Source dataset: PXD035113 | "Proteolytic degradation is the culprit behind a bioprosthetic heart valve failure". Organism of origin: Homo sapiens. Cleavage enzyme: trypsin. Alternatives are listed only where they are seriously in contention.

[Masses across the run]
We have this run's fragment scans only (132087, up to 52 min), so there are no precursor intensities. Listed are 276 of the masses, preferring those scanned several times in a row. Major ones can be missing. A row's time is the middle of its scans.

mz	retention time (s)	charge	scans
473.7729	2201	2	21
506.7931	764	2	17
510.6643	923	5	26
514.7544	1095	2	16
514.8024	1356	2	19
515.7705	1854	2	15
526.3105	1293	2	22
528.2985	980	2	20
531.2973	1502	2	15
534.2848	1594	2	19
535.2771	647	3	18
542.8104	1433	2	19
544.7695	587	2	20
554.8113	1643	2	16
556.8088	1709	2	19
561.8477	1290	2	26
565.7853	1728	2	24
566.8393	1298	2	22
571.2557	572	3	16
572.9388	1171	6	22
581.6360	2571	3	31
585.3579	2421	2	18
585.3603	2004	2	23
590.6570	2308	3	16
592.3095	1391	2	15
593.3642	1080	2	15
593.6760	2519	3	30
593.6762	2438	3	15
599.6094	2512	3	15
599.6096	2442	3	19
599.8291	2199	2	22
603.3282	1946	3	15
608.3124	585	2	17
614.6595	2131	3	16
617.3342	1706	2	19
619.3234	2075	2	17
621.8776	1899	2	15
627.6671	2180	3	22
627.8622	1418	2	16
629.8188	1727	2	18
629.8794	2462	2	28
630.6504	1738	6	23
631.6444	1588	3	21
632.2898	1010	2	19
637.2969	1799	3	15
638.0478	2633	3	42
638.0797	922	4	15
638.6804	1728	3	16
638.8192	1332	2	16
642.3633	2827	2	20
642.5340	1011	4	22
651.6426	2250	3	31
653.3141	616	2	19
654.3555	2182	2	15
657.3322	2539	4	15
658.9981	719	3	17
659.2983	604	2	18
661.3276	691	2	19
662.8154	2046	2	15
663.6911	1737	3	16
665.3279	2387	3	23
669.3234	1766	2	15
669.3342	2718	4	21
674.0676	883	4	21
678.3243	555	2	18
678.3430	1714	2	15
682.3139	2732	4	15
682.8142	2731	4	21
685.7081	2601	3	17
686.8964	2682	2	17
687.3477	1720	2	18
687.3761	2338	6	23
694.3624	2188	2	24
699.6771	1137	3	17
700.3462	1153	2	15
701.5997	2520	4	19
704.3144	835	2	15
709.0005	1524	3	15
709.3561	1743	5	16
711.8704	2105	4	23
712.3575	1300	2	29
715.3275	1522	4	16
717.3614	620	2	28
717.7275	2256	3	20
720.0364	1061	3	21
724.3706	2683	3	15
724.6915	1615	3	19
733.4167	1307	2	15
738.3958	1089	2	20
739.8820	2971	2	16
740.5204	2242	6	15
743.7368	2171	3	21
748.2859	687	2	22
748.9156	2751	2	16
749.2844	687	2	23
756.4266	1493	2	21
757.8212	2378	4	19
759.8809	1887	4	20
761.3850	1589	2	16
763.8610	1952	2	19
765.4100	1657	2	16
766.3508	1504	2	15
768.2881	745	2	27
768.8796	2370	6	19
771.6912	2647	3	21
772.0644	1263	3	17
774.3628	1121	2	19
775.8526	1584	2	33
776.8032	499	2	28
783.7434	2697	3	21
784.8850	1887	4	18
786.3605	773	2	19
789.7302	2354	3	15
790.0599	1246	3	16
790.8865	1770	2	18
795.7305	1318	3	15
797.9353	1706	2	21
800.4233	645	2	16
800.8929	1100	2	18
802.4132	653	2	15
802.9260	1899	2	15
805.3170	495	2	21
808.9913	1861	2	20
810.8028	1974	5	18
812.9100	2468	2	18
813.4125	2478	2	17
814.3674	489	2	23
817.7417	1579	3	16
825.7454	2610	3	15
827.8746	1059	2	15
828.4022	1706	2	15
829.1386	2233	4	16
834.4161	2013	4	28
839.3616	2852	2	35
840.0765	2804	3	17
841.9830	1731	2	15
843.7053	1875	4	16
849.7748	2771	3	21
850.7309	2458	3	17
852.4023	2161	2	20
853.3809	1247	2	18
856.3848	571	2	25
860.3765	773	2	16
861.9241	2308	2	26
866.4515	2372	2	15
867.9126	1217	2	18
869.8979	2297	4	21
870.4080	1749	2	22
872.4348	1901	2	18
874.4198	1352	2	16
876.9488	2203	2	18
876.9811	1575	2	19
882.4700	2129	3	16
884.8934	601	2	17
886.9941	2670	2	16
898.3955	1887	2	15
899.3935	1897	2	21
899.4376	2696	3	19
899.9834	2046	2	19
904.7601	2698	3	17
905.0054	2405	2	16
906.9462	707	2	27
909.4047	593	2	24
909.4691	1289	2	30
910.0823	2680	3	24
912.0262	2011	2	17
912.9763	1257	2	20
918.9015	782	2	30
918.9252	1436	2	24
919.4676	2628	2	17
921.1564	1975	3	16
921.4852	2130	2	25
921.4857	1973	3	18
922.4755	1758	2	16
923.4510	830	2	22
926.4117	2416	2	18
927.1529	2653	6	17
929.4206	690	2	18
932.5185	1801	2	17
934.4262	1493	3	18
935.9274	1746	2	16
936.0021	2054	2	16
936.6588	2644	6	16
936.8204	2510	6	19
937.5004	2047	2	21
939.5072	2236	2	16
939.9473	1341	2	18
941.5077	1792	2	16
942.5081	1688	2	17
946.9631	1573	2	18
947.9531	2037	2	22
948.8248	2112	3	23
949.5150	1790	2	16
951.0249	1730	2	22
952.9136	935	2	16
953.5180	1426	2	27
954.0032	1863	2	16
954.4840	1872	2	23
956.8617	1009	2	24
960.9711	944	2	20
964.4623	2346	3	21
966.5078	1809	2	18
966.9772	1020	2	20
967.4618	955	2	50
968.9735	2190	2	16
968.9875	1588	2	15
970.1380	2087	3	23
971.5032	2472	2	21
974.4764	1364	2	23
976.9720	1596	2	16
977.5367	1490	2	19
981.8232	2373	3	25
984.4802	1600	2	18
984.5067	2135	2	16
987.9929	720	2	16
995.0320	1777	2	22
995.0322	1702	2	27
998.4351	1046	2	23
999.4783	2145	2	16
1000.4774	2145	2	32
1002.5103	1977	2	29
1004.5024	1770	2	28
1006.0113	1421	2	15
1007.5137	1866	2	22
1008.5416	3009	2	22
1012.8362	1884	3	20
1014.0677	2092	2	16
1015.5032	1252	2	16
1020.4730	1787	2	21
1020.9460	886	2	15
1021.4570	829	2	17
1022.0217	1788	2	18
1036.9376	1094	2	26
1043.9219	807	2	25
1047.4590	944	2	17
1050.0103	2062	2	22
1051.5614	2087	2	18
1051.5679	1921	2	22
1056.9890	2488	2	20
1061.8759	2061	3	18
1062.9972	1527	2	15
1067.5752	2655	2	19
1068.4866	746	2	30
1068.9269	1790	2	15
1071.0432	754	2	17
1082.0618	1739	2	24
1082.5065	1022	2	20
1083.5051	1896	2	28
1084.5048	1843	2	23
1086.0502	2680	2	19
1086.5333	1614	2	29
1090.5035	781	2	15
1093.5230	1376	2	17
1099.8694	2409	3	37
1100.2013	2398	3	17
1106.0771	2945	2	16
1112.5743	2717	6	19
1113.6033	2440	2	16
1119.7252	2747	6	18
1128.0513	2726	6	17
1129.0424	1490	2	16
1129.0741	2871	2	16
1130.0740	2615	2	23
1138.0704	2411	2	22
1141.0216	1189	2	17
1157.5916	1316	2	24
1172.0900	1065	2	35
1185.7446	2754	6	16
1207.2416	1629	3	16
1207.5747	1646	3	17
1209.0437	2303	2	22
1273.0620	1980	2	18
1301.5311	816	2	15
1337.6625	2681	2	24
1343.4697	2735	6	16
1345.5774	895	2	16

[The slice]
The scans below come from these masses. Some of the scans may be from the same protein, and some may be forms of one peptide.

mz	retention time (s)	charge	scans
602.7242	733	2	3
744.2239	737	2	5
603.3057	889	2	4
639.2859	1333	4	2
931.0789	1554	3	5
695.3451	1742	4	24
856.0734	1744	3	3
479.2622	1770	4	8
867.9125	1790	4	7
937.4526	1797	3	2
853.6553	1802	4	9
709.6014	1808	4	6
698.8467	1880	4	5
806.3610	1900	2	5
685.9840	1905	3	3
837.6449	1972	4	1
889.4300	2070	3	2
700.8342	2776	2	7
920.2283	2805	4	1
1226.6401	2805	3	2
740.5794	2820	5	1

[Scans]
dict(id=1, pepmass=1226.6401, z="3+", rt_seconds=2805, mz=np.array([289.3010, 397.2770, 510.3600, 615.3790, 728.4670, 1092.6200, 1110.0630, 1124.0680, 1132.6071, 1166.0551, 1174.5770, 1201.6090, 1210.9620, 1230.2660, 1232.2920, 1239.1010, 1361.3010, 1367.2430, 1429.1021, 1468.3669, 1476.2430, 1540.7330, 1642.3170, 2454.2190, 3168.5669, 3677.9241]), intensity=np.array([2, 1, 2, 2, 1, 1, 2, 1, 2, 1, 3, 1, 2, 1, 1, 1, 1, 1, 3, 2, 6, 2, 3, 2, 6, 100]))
Proposed sequence: ALVLIAFAQYLQQC(+57.02)PFEDH(+57.02)VKLVNEVTEFAK
Probability: 10%
Other possibilities: ALVLIAFAQYLQQC(+57.02)PFEDHVK(+57.02)LVNEVTEFAK (10%); ALVLIAFAQYLQQC(+57.02)PFEDHVKLVNEVTE(+57.02)FAK (5%); ALVLIAFAQYLQQC(+57.02)PFEDHVKLVNE(+57.02)VTEFAK (5%); anything else (70%)
The site of the modification is ambiguous.
Protein: Albumin (ALB, P02768), if the peptide is right
Labelled peaks under the best match: b4 (397.2770); b5 (510.3600); b7 (728.4670); y18++ (1110.0630); y10-NH3 (1132.6071); y25-NH3++ (1540.7330); y26 (3168.5669)

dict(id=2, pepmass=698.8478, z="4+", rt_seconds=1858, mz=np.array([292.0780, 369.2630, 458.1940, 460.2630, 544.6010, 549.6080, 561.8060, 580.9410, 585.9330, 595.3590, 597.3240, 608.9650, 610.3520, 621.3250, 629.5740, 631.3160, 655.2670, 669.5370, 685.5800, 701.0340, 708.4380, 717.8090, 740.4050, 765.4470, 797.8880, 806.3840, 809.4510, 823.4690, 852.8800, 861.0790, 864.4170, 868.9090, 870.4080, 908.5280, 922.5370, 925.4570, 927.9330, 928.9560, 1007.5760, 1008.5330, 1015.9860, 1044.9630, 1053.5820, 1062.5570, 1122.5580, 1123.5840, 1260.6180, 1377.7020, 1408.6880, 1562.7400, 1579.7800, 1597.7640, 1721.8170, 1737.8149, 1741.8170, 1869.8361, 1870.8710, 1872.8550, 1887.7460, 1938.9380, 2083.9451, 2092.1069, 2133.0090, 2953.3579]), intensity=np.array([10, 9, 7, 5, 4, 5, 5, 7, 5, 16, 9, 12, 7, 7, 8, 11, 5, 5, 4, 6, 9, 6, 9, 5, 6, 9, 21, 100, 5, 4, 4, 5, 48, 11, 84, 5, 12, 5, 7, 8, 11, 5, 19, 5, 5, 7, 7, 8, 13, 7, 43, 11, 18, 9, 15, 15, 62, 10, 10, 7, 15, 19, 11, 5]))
Proposed sequence: unassigned

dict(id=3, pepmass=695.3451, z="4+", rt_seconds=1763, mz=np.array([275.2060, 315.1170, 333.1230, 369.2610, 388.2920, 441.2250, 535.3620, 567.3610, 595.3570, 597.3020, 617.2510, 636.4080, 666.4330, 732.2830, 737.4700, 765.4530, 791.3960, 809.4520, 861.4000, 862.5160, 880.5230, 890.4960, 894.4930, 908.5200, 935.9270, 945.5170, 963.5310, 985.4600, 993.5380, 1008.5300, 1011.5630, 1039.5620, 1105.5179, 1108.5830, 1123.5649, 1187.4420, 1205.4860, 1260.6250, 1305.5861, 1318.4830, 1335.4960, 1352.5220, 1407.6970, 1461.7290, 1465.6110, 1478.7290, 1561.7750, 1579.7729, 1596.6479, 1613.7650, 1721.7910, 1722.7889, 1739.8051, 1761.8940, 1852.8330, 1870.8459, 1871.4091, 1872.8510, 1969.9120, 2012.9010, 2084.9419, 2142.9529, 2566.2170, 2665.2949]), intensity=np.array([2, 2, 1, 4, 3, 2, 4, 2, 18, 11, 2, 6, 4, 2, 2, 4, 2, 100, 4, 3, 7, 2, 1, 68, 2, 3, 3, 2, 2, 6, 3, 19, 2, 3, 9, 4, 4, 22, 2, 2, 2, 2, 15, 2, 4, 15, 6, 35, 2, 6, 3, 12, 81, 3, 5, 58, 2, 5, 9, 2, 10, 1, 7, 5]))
Proposed sequence: LVRPEVDVMC(+57.02)TAFHDNEETFLKK
Probability: 99%
Other possibilities: none
Protein: Albumin (ALB, P02768)
Labelled peaks: y2 (275.2060); int. C(+57.02)TA (333.1230); b3 (369.2610); y3 (388.2920); y4 (535.3620); a5 (567.3610); b5 (595.3570); y5 (636.4080); y6 (765.4530); b7 (809.4520); y14-H2O++ (861.4000); a8 (880.5230); y7 (894.4930); b8 (908.5200); y15++ (935.9270); y16++ (985.4600); y8 (1008.5300); a9 (1011.5630); b9 (1039.5620); y9 (1123.5649); y10 (1260.6250); y11 (1407.6970); y12 (1478.7290); y13-H2O (1561.7750); y13 (1579.7729); y14-H2O (1721.7910); y14-NH3 (1722.7889); y14 (1739.8051); y15-H2O (1852.8330); y15 (1870.8459); y16 (1969.9120); y17 (2084.9419); b18 (2142.9529); y21 (2566.2170); y22 (2665.2949)

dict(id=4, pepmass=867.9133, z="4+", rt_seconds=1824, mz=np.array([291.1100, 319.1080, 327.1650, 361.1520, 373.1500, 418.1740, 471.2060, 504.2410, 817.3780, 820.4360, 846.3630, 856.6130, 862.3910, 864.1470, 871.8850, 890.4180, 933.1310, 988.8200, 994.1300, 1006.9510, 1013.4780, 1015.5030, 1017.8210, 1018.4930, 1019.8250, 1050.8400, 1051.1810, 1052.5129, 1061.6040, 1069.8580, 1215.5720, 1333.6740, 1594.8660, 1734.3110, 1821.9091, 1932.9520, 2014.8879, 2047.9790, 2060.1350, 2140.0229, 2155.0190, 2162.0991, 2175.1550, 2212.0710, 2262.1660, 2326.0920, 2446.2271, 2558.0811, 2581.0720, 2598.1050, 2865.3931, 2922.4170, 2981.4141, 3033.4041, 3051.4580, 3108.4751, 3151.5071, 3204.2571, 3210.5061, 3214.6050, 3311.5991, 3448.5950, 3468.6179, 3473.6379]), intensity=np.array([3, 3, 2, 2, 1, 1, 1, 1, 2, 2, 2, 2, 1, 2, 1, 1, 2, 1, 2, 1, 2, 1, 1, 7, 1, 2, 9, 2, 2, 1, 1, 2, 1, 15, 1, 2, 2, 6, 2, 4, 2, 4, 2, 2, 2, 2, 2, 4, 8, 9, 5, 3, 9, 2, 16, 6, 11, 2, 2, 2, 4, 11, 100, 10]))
Proposed sequence: none found

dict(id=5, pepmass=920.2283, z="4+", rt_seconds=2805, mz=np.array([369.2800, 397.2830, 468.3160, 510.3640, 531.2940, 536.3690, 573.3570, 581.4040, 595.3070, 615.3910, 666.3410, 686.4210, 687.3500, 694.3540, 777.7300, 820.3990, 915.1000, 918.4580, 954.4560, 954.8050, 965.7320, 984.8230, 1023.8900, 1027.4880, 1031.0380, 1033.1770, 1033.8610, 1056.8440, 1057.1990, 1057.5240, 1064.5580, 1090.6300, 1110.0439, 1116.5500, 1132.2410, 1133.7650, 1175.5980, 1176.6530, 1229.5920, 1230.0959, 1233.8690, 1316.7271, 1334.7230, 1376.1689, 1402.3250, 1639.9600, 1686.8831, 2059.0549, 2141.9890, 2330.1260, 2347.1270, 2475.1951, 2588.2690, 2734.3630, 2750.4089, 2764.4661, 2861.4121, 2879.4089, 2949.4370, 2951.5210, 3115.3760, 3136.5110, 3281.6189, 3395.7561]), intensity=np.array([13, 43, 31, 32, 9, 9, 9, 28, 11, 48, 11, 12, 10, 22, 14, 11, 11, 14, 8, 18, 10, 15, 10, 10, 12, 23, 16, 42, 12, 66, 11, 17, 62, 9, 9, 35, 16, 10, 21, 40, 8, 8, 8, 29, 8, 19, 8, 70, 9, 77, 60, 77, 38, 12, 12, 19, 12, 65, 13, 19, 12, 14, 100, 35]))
Proposed sequence: ALVLIAFAQYLQQC(+57.02)PFEDHVK(+57.02)LVNEVTEFAK
Probability: 20%
Other possibilities: ALVLIAFAQYLQQC(+57.02)PFEDHVKLVNE(+57.02)VTEFAK (10%); anything else (70%)
The site of the modification is ambiguous.
Protein: Albumin (ALB, P02768), if the peptide is right
Labelled peaks under the best match: b4 (397.2830); b5 (510.3640); b6 (581.4040); y5 (595.3070); y25+++ (1033.1770); y26+++ (1056.8440); b10 (1090.6300); y18++ (1110.0439); y28+++ (1132.2410); y20-NH3++ (1229.5920); y20-NH3++ M+1 (1230.0959); y11-H2O (1316.7271); y11 (1334.7230); y22++ (1376.1689); y17 (2059.0549); y19-NH3 (2330.1260); y19 (2347.1270); y20 (2475.1951); y21 (2588.2690); y22-NH3 (2734.3630); y23-H2O (2861.4121); y23 (2879.4089); y27 (3281.6189)

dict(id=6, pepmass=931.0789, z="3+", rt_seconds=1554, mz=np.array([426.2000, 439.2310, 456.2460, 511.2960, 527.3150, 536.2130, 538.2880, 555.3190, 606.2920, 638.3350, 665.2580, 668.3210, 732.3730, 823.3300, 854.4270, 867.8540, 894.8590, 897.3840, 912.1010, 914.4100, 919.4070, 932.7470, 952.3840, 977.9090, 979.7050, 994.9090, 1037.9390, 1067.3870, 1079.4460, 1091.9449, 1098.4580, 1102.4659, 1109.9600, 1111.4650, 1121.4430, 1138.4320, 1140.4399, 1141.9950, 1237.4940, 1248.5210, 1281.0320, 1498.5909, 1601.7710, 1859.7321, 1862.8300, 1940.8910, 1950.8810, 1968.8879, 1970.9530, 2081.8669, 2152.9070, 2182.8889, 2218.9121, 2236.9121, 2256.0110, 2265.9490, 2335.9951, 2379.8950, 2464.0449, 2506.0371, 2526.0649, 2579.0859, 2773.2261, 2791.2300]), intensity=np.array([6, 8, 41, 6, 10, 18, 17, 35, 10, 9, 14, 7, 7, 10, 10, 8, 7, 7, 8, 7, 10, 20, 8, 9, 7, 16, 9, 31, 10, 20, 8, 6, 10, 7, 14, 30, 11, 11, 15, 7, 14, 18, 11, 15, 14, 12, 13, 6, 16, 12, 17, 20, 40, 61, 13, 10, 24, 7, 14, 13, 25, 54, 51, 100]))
Proposed sequence: LVNEVTEFAK(+162.05)TC(+57.02)VADESAENC(+57.02)DK
Probability: 85%
Other possibilities: anything else (15%)
Protein: Albumin (ALB, P02768)
Labelled peaks: b4 (456.2460); a5 (527.3150); y4 (536.2130); b5-NH3 (538.2880); b5 (555.3190); b10-H2O++ (638.3350); y5 (665.2580); y7 (823.3300); b14-NH3++ (854.4270); y14++ (894.8590); y8 (952.3840); y16-H2O++ (994.9090); y9 (1067.3870); y18-H2O++ (1109.9600); y10 (1138.4320); y11 (1237.4940); y21-H2O++ (1281.0320); y13 (1498.5909); y15 (1859.7321); b16-H2O (1950.8810); b16 (1968.8879); y18-H2O (2218.9121); y18 (2236.9121); b19 (2256.0110); y19 (2335.9951); y21 (2579.0859); precursor (2791.2300)

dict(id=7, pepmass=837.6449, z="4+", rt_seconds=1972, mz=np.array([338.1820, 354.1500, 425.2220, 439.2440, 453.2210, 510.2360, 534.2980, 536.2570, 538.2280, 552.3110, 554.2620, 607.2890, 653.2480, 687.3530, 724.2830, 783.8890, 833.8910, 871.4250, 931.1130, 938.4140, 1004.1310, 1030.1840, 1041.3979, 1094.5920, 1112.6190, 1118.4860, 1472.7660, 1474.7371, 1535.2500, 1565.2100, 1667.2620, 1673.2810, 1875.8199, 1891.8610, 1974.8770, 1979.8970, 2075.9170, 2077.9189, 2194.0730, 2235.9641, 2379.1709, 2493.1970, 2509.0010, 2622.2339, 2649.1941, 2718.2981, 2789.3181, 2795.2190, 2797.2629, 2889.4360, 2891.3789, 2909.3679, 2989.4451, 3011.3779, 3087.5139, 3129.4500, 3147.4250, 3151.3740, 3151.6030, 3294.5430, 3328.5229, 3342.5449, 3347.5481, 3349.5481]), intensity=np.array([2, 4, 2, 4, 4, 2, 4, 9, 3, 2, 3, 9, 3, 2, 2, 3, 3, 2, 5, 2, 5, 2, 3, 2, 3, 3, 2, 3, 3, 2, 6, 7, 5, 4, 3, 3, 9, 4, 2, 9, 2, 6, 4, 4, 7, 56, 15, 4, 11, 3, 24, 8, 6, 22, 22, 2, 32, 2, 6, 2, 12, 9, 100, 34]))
Proposed sequence: SLHTLFGDKLC(+57.02)TVATLRETYGEMADC(+57.02)C(+57.02)AK
Probability: 99%
Other possibilities: none
Protein: Albumin (ALB, P02768)
Labelled peaks: b3 (338.1820); b5-H2O (534.2980); b5 (552.3110); y5 (653.2480); b12++ (687.3530); y6 (724.2830); b8 (871.4250); y16++ (938.4140); y26+++ (1004.1310); y9 (1041.3979); b10-H2O (1094.5920); b10 (1112.6190); y19++ (1118.4860); b13 (1472.7660); y27-H2O++ (1565.2100); y16 (1875.8199); y17 (1974.8770); y18 (2075.9170); y19 (2235.9641); b22 (2493.1970); y23 (2649.1941); y25-H2O (2891.3789); y25 (2909.3679); y27-H2O (3129.4500); y27 (3147.4250)

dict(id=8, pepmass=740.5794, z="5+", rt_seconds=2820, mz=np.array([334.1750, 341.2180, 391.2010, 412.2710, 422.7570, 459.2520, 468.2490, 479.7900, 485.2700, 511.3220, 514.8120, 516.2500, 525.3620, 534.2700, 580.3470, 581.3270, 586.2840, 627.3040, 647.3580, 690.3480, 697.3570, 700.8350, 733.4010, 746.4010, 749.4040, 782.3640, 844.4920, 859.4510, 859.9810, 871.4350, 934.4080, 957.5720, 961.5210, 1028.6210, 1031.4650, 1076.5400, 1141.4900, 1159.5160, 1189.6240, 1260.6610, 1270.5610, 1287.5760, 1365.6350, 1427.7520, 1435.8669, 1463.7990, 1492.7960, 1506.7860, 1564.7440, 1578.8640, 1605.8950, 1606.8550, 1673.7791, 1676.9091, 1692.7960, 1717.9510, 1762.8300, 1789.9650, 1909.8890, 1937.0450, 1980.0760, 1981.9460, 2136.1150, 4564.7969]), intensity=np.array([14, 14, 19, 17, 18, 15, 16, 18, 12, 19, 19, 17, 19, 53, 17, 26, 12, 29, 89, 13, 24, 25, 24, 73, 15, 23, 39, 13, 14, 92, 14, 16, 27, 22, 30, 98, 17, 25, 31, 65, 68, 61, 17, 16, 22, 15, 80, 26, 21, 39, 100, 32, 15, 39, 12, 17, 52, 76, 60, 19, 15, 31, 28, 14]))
Proposed sequence: FKDLGEEN(+0.98)FKALVLIAFAQYLQQC(+57.02)PFEDHVK
Probability: 95%
Other possibilities: none
Protein: Albumin (ALB, P02768)
Labelled peaks: b3 (391.2010); y5 (627.3040); b6 (690.3480); b12++ (697.3570); y11++ (700.8350); y12++ (782.3640); b15++ (859.9810); y7 (871.4350); b8 (934.4080); y8 (1031.4650); y9-H2O (1141.4900); y9 (1159.5160); y10-NH3 (1270.5610); y10 (1287.5760); b13 (1492.7960); y13-H2O (1673.7791); y14 (1762.8300); b16 (1789.9650); y15 (1909.8890); b17 (1937.0450); b19 (2136.1150)

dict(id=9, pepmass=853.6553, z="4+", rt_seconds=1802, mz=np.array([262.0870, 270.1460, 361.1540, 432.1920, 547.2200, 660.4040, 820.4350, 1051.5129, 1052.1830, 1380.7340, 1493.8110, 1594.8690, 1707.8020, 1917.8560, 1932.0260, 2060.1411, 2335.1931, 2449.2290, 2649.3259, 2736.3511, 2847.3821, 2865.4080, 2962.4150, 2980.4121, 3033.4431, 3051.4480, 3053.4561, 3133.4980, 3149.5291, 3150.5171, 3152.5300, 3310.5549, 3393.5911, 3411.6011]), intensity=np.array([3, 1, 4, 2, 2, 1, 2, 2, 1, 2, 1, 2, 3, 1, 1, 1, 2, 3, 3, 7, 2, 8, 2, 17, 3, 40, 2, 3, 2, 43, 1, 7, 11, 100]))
Proposed sequence: TC(+57.02)VADESAENC(+57.02)DKSLHTLFGDKLC(+57.02)TVATLR
Probability: 99%
Other possibilities: none
Protein: Albumin (ALB, P02768)
Labelled peaks: b2 (262.0870); b3 (361.1540); b4 (432.1920); b5 (547.2200); y6 (660.4040); y7 (820.4350); y12 (1380.7340); y13 (1493.8110); y14 (1594.8690); y17 (1932.0260); y18 (2060.1411); y20 (2335.1931); y21 (2449.2290); y23 (2649.3259); y24 (2736.3511); y25-H2O (2847.3821); y25 (2865.4080); y26-H2O (2962.4150); y26 (2980.4121); y27-H2O (3033.4431); y27 (3051.4480); y28-NH3 (3133.4980); y28 (3150.5171); y29 (3310.5549); precursor (3411.6011)

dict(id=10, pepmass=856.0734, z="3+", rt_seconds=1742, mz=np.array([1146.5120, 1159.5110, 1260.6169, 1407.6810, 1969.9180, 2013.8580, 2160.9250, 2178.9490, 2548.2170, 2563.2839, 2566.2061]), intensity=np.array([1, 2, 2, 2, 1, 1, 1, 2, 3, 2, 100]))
Compared with scan 3, the neutral mass is about 212.15 Da lighter. Shared peaks include that scan's y10, y11 and y16.
Proposed sequence: RPEVDVMC(+57.02)TAFHDNEETFLKK
Probability: 90%
Other possibilities: none
Protein: Albumin (ALB, P02768)
Labelled peaks: b19++ (1146.5120); b10 (1159.5110); y10 (1260.6169); y11 (1407.6810); y16 (1969.9180); b17-H2O (2013.8580); b18-H2O (2160.9250); b18 (2178.9490); precursor (2566.2061)

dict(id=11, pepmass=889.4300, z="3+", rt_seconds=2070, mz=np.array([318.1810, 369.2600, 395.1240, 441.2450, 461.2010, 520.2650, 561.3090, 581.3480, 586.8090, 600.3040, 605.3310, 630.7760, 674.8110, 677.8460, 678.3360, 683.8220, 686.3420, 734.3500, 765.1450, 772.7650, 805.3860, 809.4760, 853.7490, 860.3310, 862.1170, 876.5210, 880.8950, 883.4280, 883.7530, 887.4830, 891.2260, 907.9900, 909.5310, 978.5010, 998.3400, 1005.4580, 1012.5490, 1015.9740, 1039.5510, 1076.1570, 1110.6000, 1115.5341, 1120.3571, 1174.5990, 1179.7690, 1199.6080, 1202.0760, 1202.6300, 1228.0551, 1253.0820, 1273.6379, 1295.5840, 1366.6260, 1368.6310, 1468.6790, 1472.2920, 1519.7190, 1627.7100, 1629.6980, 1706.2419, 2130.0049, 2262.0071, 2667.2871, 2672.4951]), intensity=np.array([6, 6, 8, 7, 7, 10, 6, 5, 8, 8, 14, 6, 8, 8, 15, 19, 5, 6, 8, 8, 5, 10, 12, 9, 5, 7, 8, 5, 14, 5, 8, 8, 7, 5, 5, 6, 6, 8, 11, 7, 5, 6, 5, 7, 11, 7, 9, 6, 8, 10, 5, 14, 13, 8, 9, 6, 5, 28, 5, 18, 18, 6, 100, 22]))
Proposed sequence: LVRPEVDVMC(+57.02)TAFH(+15.99)DNEETFLK
Probability: 35%
Other possibilities: anything else (65%)
Protein: Albumin (ALB, P02768), if the peptide is right
Labelled peaks: b3 (369.2600); b10++ (600.3040); y11-H2O++ (674.8110); y11++ (683.8220); b12++ (686.3420); y12++ (734.3500); precursor-H2O+++ (883.4280); precursor-NH3+++ (883.7530); b9 (1039.5510); b10 (1199.6080); y10 (1295.5840); y11 (1366.6260); y13 (1627.7100)

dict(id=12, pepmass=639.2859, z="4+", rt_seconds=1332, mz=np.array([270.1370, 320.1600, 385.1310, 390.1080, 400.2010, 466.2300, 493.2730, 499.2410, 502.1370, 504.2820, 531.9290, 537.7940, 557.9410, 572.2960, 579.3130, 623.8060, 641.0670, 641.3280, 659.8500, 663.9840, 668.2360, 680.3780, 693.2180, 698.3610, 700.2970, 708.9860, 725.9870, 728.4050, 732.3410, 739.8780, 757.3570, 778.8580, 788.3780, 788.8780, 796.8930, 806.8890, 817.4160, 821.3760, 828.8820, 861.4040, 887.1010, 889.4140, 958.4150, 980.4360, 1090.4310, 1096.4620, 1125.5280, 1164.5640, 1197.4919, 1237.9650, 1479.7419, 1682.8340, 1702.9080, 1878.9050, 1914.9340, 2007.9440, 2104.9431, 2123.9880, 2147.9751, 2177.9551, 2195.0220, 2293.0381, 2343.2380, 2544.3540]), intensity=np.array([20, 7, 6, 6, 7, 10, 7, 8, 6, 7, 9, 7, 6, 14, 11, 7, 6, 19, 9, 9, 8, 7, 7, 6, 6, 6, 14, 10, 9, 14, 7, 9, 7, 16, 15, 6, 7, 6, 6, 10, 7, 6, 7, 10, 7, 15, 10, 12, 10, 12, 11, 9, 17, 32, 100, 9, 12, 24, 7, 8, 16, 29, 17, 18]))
Proposed sequence: unidentified

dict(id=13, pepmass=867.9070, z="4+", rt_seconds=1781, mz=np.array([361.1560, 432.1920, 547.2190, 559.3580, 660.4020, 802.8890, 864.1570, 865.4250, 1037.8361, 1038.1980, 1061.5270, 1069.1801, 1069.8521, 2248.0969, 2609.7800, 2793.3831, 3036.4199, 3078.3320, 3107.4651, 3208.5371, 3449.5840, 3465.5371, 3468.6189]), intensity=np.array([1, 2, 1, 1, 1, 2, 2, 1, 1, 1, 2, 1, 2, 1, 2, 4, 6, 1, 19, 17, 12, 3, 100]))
Proposed sequence: unassigned

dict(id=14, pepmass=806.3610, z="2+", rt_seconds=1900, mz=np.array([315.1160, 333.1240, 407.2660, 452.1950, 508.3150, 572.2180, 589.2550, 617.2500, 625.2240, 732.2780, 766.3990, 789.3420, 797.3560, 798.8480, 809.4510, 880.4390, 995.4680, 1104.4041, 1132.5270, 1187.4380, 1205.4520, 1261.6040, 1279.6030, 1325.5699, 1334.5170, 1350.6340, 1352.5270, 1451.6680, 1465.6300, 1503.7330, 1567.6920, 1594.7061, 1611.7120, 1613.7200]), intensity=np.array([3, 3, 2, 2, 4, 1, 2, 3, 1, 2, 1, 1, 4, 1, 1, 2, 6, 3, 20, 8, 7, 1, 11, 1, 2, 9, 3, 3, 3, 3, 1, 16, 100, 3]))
Proposed sequence: C(+57.02)TAFHDNEETFLK
Probability: 99%
Other possibilities: none
Protein: Albumin (ALB, P02768)
Labelled peaks: b3-H2O (315.1160); b3 (333.1240); y3 (407.2660); y4 (508.3150); a5 (589.2550); b5 (617.2500); b6 (732.2780); y6 (766.3990); precursor-H2O++ (797.3560); y7 (880.4390); y8 (995.4680); b9 (1104.4041); y9 (1132.5270); b10-H2O (1187.4380); b10 (1205.4520); y10 (1279.6030); b11-H2O (1334.5170); y11 (1350.6340); b11 (1352.5270); y12 (1451.6680); precursor (1611.7120)

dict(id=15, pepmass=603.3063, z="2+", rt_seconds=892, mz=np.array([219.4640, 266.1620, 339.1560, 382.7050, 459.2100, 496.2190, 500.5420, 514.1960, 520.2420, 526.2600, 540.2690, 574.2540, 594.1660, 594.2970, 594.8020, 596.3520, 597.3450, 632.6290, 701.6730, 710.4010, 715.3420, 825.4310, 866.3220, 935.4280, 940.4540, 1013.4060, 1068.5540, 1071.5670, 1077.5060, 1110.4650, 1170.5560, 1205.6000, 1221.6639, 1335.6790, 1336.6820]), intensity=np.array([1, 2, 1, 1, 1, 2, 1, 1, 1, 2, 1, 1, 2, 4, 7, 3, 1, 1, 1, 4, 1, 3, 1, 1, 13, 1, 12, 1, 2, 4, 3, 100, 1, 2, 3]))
Proposed sequence: HKDDNPNLPR
Probability: 99%
Other possibilities: none
Protein: Albumin (ALB, P02768)
Labelled peaks: b2 (266.1620); b8-NH3++ (459.2100); b4 (496.2190); y9-NH3++ (526.2600); precursor-H2O++ (594.2970); precursor-NH3++ (594.8020); y5 (596.3520); y6 (710.4010); y7 (825.4310); y8 (940.4540); y9 (1068.5540)

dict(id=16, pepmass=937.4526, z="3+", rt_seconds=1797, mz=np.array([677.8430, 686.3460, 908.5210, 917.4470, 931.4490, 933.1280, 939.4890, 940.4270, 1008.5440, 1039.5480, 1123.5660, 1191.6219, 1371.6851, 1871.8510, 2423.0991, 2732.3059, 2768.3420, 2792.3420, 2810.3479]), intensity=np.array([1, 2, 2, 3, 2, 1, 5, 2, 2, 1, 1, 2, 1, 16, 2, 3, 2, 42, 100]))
Proposed sequence: LVRPEVDVM(+15.99)C(+57.02)TAFH(+15.99)DNEETFLKK
Probability: 30%
Other possibilities: anything else (70%)
Protein: Albumin (ALB, P02768), if the peptide is right
Labelled peaks: b8 (908.5210); precursor-H2O+++ (931.4490); y8 (1008.5440); y9 (1123.5660); b20 (2423.0991); precursor (2810.3479)

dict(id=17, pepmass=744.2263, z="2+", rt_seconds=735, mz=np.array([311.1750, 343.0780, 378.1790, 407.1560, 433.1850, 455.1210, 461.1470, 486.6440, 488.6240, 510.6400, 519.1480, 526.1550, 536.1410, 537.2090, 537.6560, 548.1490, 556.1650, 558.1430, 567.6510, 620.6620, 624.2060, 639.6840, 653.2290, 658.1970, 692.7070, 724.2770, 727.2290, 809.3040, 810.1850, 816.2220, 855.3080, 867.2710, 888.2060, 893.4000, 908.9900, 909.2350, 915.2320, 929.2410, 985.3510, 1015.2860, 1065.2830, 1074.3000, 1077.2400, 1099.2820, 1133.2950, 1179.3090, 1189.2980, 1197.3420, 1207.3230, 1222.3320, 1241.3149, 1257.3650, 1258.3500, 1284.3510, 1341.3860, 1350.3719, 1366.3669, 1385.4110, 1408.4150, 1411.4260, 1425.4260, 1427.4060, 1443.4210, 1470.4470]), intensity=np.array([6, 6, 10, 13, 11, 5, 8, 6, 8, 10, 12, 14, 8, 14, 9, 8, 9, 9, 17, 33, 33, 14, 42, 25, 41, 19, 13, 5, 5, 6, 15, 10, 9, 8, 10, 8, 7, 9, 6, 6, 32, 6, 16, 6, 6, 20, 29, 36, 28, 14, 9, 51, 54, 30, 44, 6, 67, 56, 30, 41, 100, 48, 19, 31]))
Proposed sequence: ETYGEMADC(+57.02)C(+57.02)AK + an iron(III) ion in place of three protons (+52.911 Da) (site open)
Probability: 90%
Other possibilities: none
Protein: Albumin (ALB, P02768)
Labelled peaks: y3 (378.1790); y8++ (519.1480); y10-NH3++ (620.6620); y5 (653.2290); y6 (724.2770); y7 (855.3080); y10 (1257.3650); y11-NH3 (1341.3860)

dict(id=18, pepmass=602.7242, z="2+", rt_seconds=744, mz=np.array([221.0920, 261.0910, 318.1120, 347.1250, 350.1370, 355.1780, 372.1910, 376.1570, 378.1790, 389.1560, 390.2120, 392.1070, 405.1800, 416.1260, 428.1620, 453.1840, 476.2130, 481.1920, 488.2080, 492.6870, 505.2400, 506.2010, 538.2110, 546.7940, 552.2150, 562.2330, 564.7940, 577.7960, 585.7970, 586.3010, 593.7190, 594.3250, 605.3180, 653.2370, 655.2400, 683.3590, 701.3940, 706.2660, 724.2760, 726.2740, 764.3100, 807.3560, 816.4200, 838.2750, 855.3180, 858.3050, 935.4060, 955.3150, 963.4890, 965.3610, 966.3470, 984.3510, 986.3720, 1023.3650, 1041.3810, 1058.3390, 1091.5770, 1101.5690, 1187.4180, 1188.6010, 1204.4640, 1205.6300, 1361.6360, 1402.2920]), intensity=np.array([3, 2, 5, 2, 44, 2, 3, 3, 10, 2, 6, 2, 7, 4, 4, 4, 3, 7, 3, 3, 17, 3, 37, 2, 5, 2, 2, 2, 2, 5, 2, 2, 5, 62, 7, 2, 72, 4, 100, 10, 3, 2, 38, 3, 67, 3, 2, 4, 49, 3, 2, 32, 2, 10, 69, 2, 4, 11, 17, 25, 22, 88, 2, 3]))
Compared with scan 7, this peptide measures about 2143.12 Da lighter. Recurring here: scan 7's y5, y6 and y9.
Proposed sequence: YGEMADC(+57.02)C(+57.02)AK
Probability: 99%
Other possibilities: none
Protein: Albumin (ALB, P02768)
Labelled peaks: b2 (221.0920); int. EM (261.0910); int. GEM (318.1120); b3 (350.1370); y3 (378.1790); int. C(+57.02)C(+57.02)A (392.1070); y7++ (428.1620); y8++ (492.6870); y4 (538.2110); b5 (552.2150); precursor-H2O++ (593.7190); y5 (653.2370); y6-H2O (706.2660); y6 (724.2760); y7 (855.3180); y8-H2O (966.3470); y8 (984.3510); y9-H2O (1023.3650); y9 (1041.3810); b9 (1058.3390)

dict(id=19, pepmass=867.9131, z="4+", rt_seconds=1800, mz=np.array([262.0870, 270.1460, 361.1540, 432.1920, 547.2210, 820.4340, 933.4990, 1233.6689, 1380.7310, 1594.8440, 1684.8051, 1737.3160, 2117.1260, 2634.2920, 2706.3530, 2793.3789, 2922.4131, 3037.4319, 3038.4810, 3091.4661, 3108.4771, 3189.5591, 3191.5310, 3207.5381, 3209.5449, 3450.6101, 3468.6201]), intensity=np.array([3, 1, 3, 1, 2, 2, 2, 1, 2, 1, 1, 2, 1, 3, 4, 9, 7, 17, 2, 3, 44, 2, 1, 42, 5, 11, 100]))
Proposed sequence: TC(+57.02)VADESAENC(+57.02)DKSLH(+57.02)TLFGDKLC(+57.02)TVATLR
Probability: 15%
Other possibilities: TC(+57.02)VADESAENC(+57.02)DK(+57.02)SLHTLFGDKLC(+57.02)TVATLR (10%); TC(+57.02)VADESAE(+57.02)NC(+57.02)DKSLHTLFGDKLC(+57.02)TVATLR (5%); TC(+57.02)VADESAENC(+57.02)D(+57.02)KSLHTLFGDKLC(+57.02)TVATLR (5%); anything else (65%)
The site of the modification is ambiguous.
Protein: Albumin (ALB, P02768), if the peptide is right
Labelled peaks under the best match: b2 (262.0870); b3 (361.1540); b4 (432.1920); b5 (547.2210); y7 (820.4340); y11 (1233.6689); y12 (1380.7310); y14 (1594.8440); y18 (2117.1260); y23 (2706.3530); y24 (2793.3789); y25 (2922.4131); y26 (3037.4319); y27-NH3 (3091.4661); y27 (3108.4771); y28-H2O (3189.5591); y28 (3207.5381); precursor (3468.6201)

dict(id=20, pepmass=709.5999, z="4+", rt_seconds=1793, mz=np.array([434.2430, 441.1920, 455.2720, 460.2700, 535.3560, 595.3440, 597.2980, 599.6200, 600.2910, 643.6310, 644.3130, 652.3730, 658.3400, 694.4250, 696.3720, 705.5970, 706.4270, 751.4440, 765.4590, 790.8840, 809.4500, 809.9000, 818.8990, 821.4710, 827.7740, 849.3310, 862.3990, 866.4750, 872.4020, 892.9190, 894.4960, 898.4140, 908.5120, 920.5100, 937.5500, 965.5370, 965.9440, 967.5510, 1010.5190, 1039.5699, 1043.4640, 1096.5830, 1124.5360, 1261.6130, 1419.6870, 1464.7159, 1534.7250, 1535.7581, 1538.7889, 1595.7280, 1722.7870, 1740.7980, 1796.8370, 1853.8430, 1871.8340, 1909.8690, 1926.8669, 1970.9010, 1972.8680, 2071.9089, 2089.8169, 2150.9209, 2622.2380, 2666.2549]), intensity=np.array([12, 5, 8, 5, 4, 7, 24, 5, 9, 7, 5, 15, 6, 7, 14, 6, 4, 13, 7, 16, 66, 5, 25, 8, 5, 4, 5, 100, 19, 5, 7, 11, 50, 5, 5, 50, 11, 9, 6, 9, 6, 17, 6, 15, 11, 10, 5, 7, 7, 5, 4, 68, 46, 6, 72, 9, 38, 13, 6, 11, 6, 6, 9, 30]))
Proposed sequence: LVRPEVDVMC(+57.02)TAFH(+57.02)DNEETFLKK
Probability: 20%
Other possibilities: LVRPEVDVMC(+57.02)TAFHD(+57.02)NEETFLKK (10%); (+57.02)-LVRPEVDVMC(+57.02)TAFHDNEETFLKK (5%); anything else (65%)
The site of the modification is ambiguous.
Protein: Albumin (ALB, P02768), if the peptide is right
Labelled peaks under the best match: y4 (535.3560); y14+++ (599.6200); b10++ (600.2910); b6 (694.4250); y6 (765.4590); b7 (809.4500); y13-H2O++ (809.9000); y13++ (818.8990); y7 (894.4960); b8 (908.5120); b9 (1039.5699); y11 (1464.7159); y12 (1535.7581); y14 (1796.8370); y15-H2O (1909.8690)

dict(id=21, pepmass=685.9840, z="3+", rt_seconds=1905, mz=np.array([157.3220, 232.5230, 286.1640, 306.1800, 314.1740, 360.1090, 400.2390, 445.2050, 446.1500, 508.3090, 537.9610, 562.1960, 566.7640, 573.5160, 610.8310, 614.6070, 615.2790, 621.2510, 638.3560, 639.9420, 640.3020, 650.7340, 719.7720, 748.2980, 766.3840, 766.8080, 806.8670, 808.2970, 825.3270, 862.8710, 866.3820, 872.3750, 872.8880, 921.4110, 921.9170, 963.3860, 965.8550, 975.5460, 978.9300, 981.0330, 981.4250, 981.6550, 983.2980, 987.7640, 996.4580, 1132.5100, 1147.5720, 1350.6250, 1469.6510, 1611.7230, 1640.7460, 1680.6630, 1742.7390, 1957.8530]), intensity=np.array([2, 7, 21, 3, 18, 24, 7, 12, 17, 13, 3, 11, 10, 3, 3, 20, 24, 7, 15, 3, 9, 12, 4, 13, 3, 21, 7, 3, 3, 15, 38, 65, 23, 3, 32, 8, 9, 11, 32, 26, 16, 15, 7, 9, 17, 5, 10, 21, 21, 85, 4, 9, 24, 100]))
Relative to scan 14, this peptide measures about 444.22 Da heavier. Recurring here: scan 14's y4, y6, y9 and y11.
Proposed sequence: VDVMC(+57.02)TAFHDNEETFLK
Probability: 90%
Other possibilities: none
Protein: Albumin (ALB, P02768)
Labelled peaks: b3 (314.1740); b4 (445.2050); y4 (508.3090); y9++ (566.7640); y15+++ (614.6070); y10++ (640.3020); y6 (766.3840); b14++ (825.3270); y14-H2O++ (862.8710); y15++ (921.4110); y16++ (978.9300); y9 (1132.5100); y11 (1350.6250); y13 (1611.7230); y14 (1742.7390)

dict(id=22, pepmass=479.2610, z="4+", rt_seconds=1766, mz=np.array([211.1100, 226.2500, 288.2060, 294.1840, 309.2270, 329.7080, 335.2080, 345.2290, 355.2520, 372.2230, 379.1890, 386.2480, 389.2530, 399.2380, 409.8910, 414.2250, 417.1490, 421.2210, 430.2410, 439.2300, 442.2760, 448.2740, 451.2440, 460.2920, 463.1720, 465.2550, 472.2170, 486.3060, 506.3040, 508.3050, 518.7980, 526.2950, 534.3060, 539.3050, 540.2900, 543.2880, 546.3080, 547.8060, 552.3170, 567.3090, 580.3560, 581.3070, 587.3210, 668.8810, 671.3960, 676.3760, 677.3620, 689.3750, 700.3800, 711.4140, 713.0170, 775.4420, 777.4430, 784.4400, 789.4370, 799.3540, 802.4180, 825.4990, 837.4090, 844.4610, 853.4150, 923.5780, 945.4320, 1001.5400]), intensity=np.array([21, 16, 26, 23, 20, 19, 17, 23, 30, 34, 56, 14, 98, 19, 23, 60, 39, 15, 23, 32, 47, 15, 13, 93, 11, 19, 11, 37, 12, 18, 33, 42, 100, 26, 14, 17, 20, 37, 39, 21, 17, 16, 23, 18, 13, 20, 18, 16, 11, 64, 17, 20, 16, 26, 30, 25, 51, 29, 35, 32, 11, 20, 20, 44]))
Proposed sequence: none found

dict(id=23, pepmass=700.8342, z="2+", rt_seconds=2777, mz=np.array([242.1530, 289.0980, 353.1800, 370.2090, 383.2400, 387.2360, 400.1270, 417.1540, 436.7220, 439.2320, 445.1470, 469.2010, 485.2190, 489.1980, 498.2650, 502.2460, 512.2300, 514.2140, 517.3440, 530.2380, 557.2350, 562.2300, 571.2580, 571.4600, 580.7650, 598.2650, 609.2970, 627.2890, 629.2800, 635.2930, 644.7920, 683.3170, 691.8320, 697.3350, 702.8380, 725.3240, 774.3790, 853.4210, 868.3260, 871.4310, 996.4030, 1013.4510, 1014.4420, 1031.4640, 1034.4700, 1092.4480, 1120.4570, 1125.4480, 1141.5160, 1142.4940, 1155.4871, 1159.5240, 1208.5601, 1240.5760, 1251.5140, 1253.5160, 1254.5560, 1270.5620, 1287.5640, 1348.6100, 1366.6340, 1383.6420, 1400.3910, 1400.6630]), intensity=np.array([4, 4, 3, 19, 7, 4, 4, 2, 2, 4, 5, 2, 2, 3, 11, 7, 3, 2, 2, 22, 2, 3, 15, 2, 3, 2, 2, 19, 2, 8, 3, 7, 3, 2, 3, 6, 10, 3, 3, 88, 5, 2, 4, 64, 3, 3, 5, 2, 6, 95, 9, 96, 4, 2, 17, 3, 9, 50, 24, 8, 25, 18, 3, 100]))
Against scan 8, the neutral mass is about 2298.21 Da lighter. The peaks in common include scan 8's y7, y8, y9 and y10.
Proposed sequence: LQQC(+57.02)PFEDHVK
Probability: 99%
Other possibilities: none
Protein: Albumin (ALB, P02768)
Labelled peaks: b2 (242.1530); int. QC(+57.02) (289.0980); b3-NH3 (353.1800); b3 (370.2090); y3 (383.2400); int. QQC(+57.02) (417.1540); int. PFED (489.1980); y4 (498.2650); a4 (502.2460); b4-H2O (512.2300); b4 (530.2380); y9-H2O++ (571.2580); y5-H2O (609.2970); b5 (627.2890); y10-H2O++ (635.2930); precursor-H2O++ (691.8320); int. PFEDHV (725.3240); y6 (774.3790); y7-H2O (853.4210); y7 (871.4310); y8-H2O (1013.4510); y8-NH3 (1014.4420); y8 (1031.4640); y9-H2O (1141.5160); y9-NH3 (1142.4940); b9 (1155.4871); y9 (1159.5240); b10 (1254.5560); y10-NH3 (1270.5620); y10 (1287.5640); precursor (1400.6630)

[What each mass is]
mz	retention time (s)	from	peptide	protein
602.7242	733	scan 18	YGEMADC(+57.02)C(+57.02)AK	ALB
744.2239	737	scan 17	ETYGEMADC(+57.02)C(+57.02)AK with an iron(III) ion in place of three protons (+52.911 Da); the site is not settled	ALB
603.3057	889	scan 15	HKDDNPNLPR	ALB
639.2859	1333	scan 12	unassigned	-
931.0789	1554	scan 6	LVNEVTEFAK(+162.05)TC(+57.02)VADESAENC(+57.02)DK	ALB
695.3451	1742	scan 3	LVRPEVDVMC(+57.02)TAFHDNEETFLKK	ALB
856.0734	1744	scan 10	RPEVDVMC(+57.02)TAFHDNEETFLKK	ALB
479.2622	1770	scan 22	unassigned	-
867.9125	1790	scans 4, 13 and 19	TC(+57.02)VADESAENC(+57.02)DKSLH(+57.02)TLFGDKLC(+57.02)TVATLR (only a guess)	ALB, if the peptide is right
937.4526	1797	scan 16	LVRPEVDVM(+15.99)C(+57.02)TAFH(+15.99)DNEETFLKK (only a guess)	ALB, if the peptide is right
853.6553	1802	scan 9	TC(+57.02)VADESAENC(+57.02)DKSLHTLFGDKLC(+57.02)TVATLR	ALB
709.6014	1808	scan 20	LVRPEVDVMC(+57.02)TAFH(+57.02)DNEETFLKK (only a guess)	ALB, if the peptide is right
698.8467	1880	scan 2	unassigned	-
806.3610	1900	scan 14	C(+57.02)TAFHDNEETFLK	ALB
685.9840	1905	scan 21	VDVMC(+57.02)TAFHDNEETFLK	ALB
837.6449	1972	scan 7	SLHTLFGDKLC(+57.02)TVATLRETYGEMADC(+57.02)C(+57.02)AK	ALB
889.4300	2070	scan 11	LVRPEVDVMC(+57.02)TAFH(+15.99)DNEETFLK (only a guess)	ALB, if the peptide is right
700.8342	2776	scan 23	LQQC(+57.02)PFEDHVK	ALB
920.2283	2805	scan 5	ALVLIAFAQYLQQC(+57.02)PFEDHVK(+57.02)LVNEVTEFAK (only a guess)	ALB, if the peptide is right
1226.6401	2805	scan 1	ALVLIAFAQYLQQC(+57.02)PFEDH(+57.02)VKLVNEVTEFAK (only a guess)	ALB, if the peptide is right
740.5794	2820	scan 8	FKDLGEEN(+0.98)FKALVLIAFAQYLQQC(+57.02)PFEDHVK	ALB

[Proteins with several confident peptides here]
- Scans 3, 6, 7, 8, 9, 10, 14, 15, 17, 18, 21 and 23: 12 peptides of Albumin (ALB, P02768). These scans cover residues 35-117 and 129-161 of its 609 residues. Scans 1, 5, 11, 16, 19 and 20 may belong here too.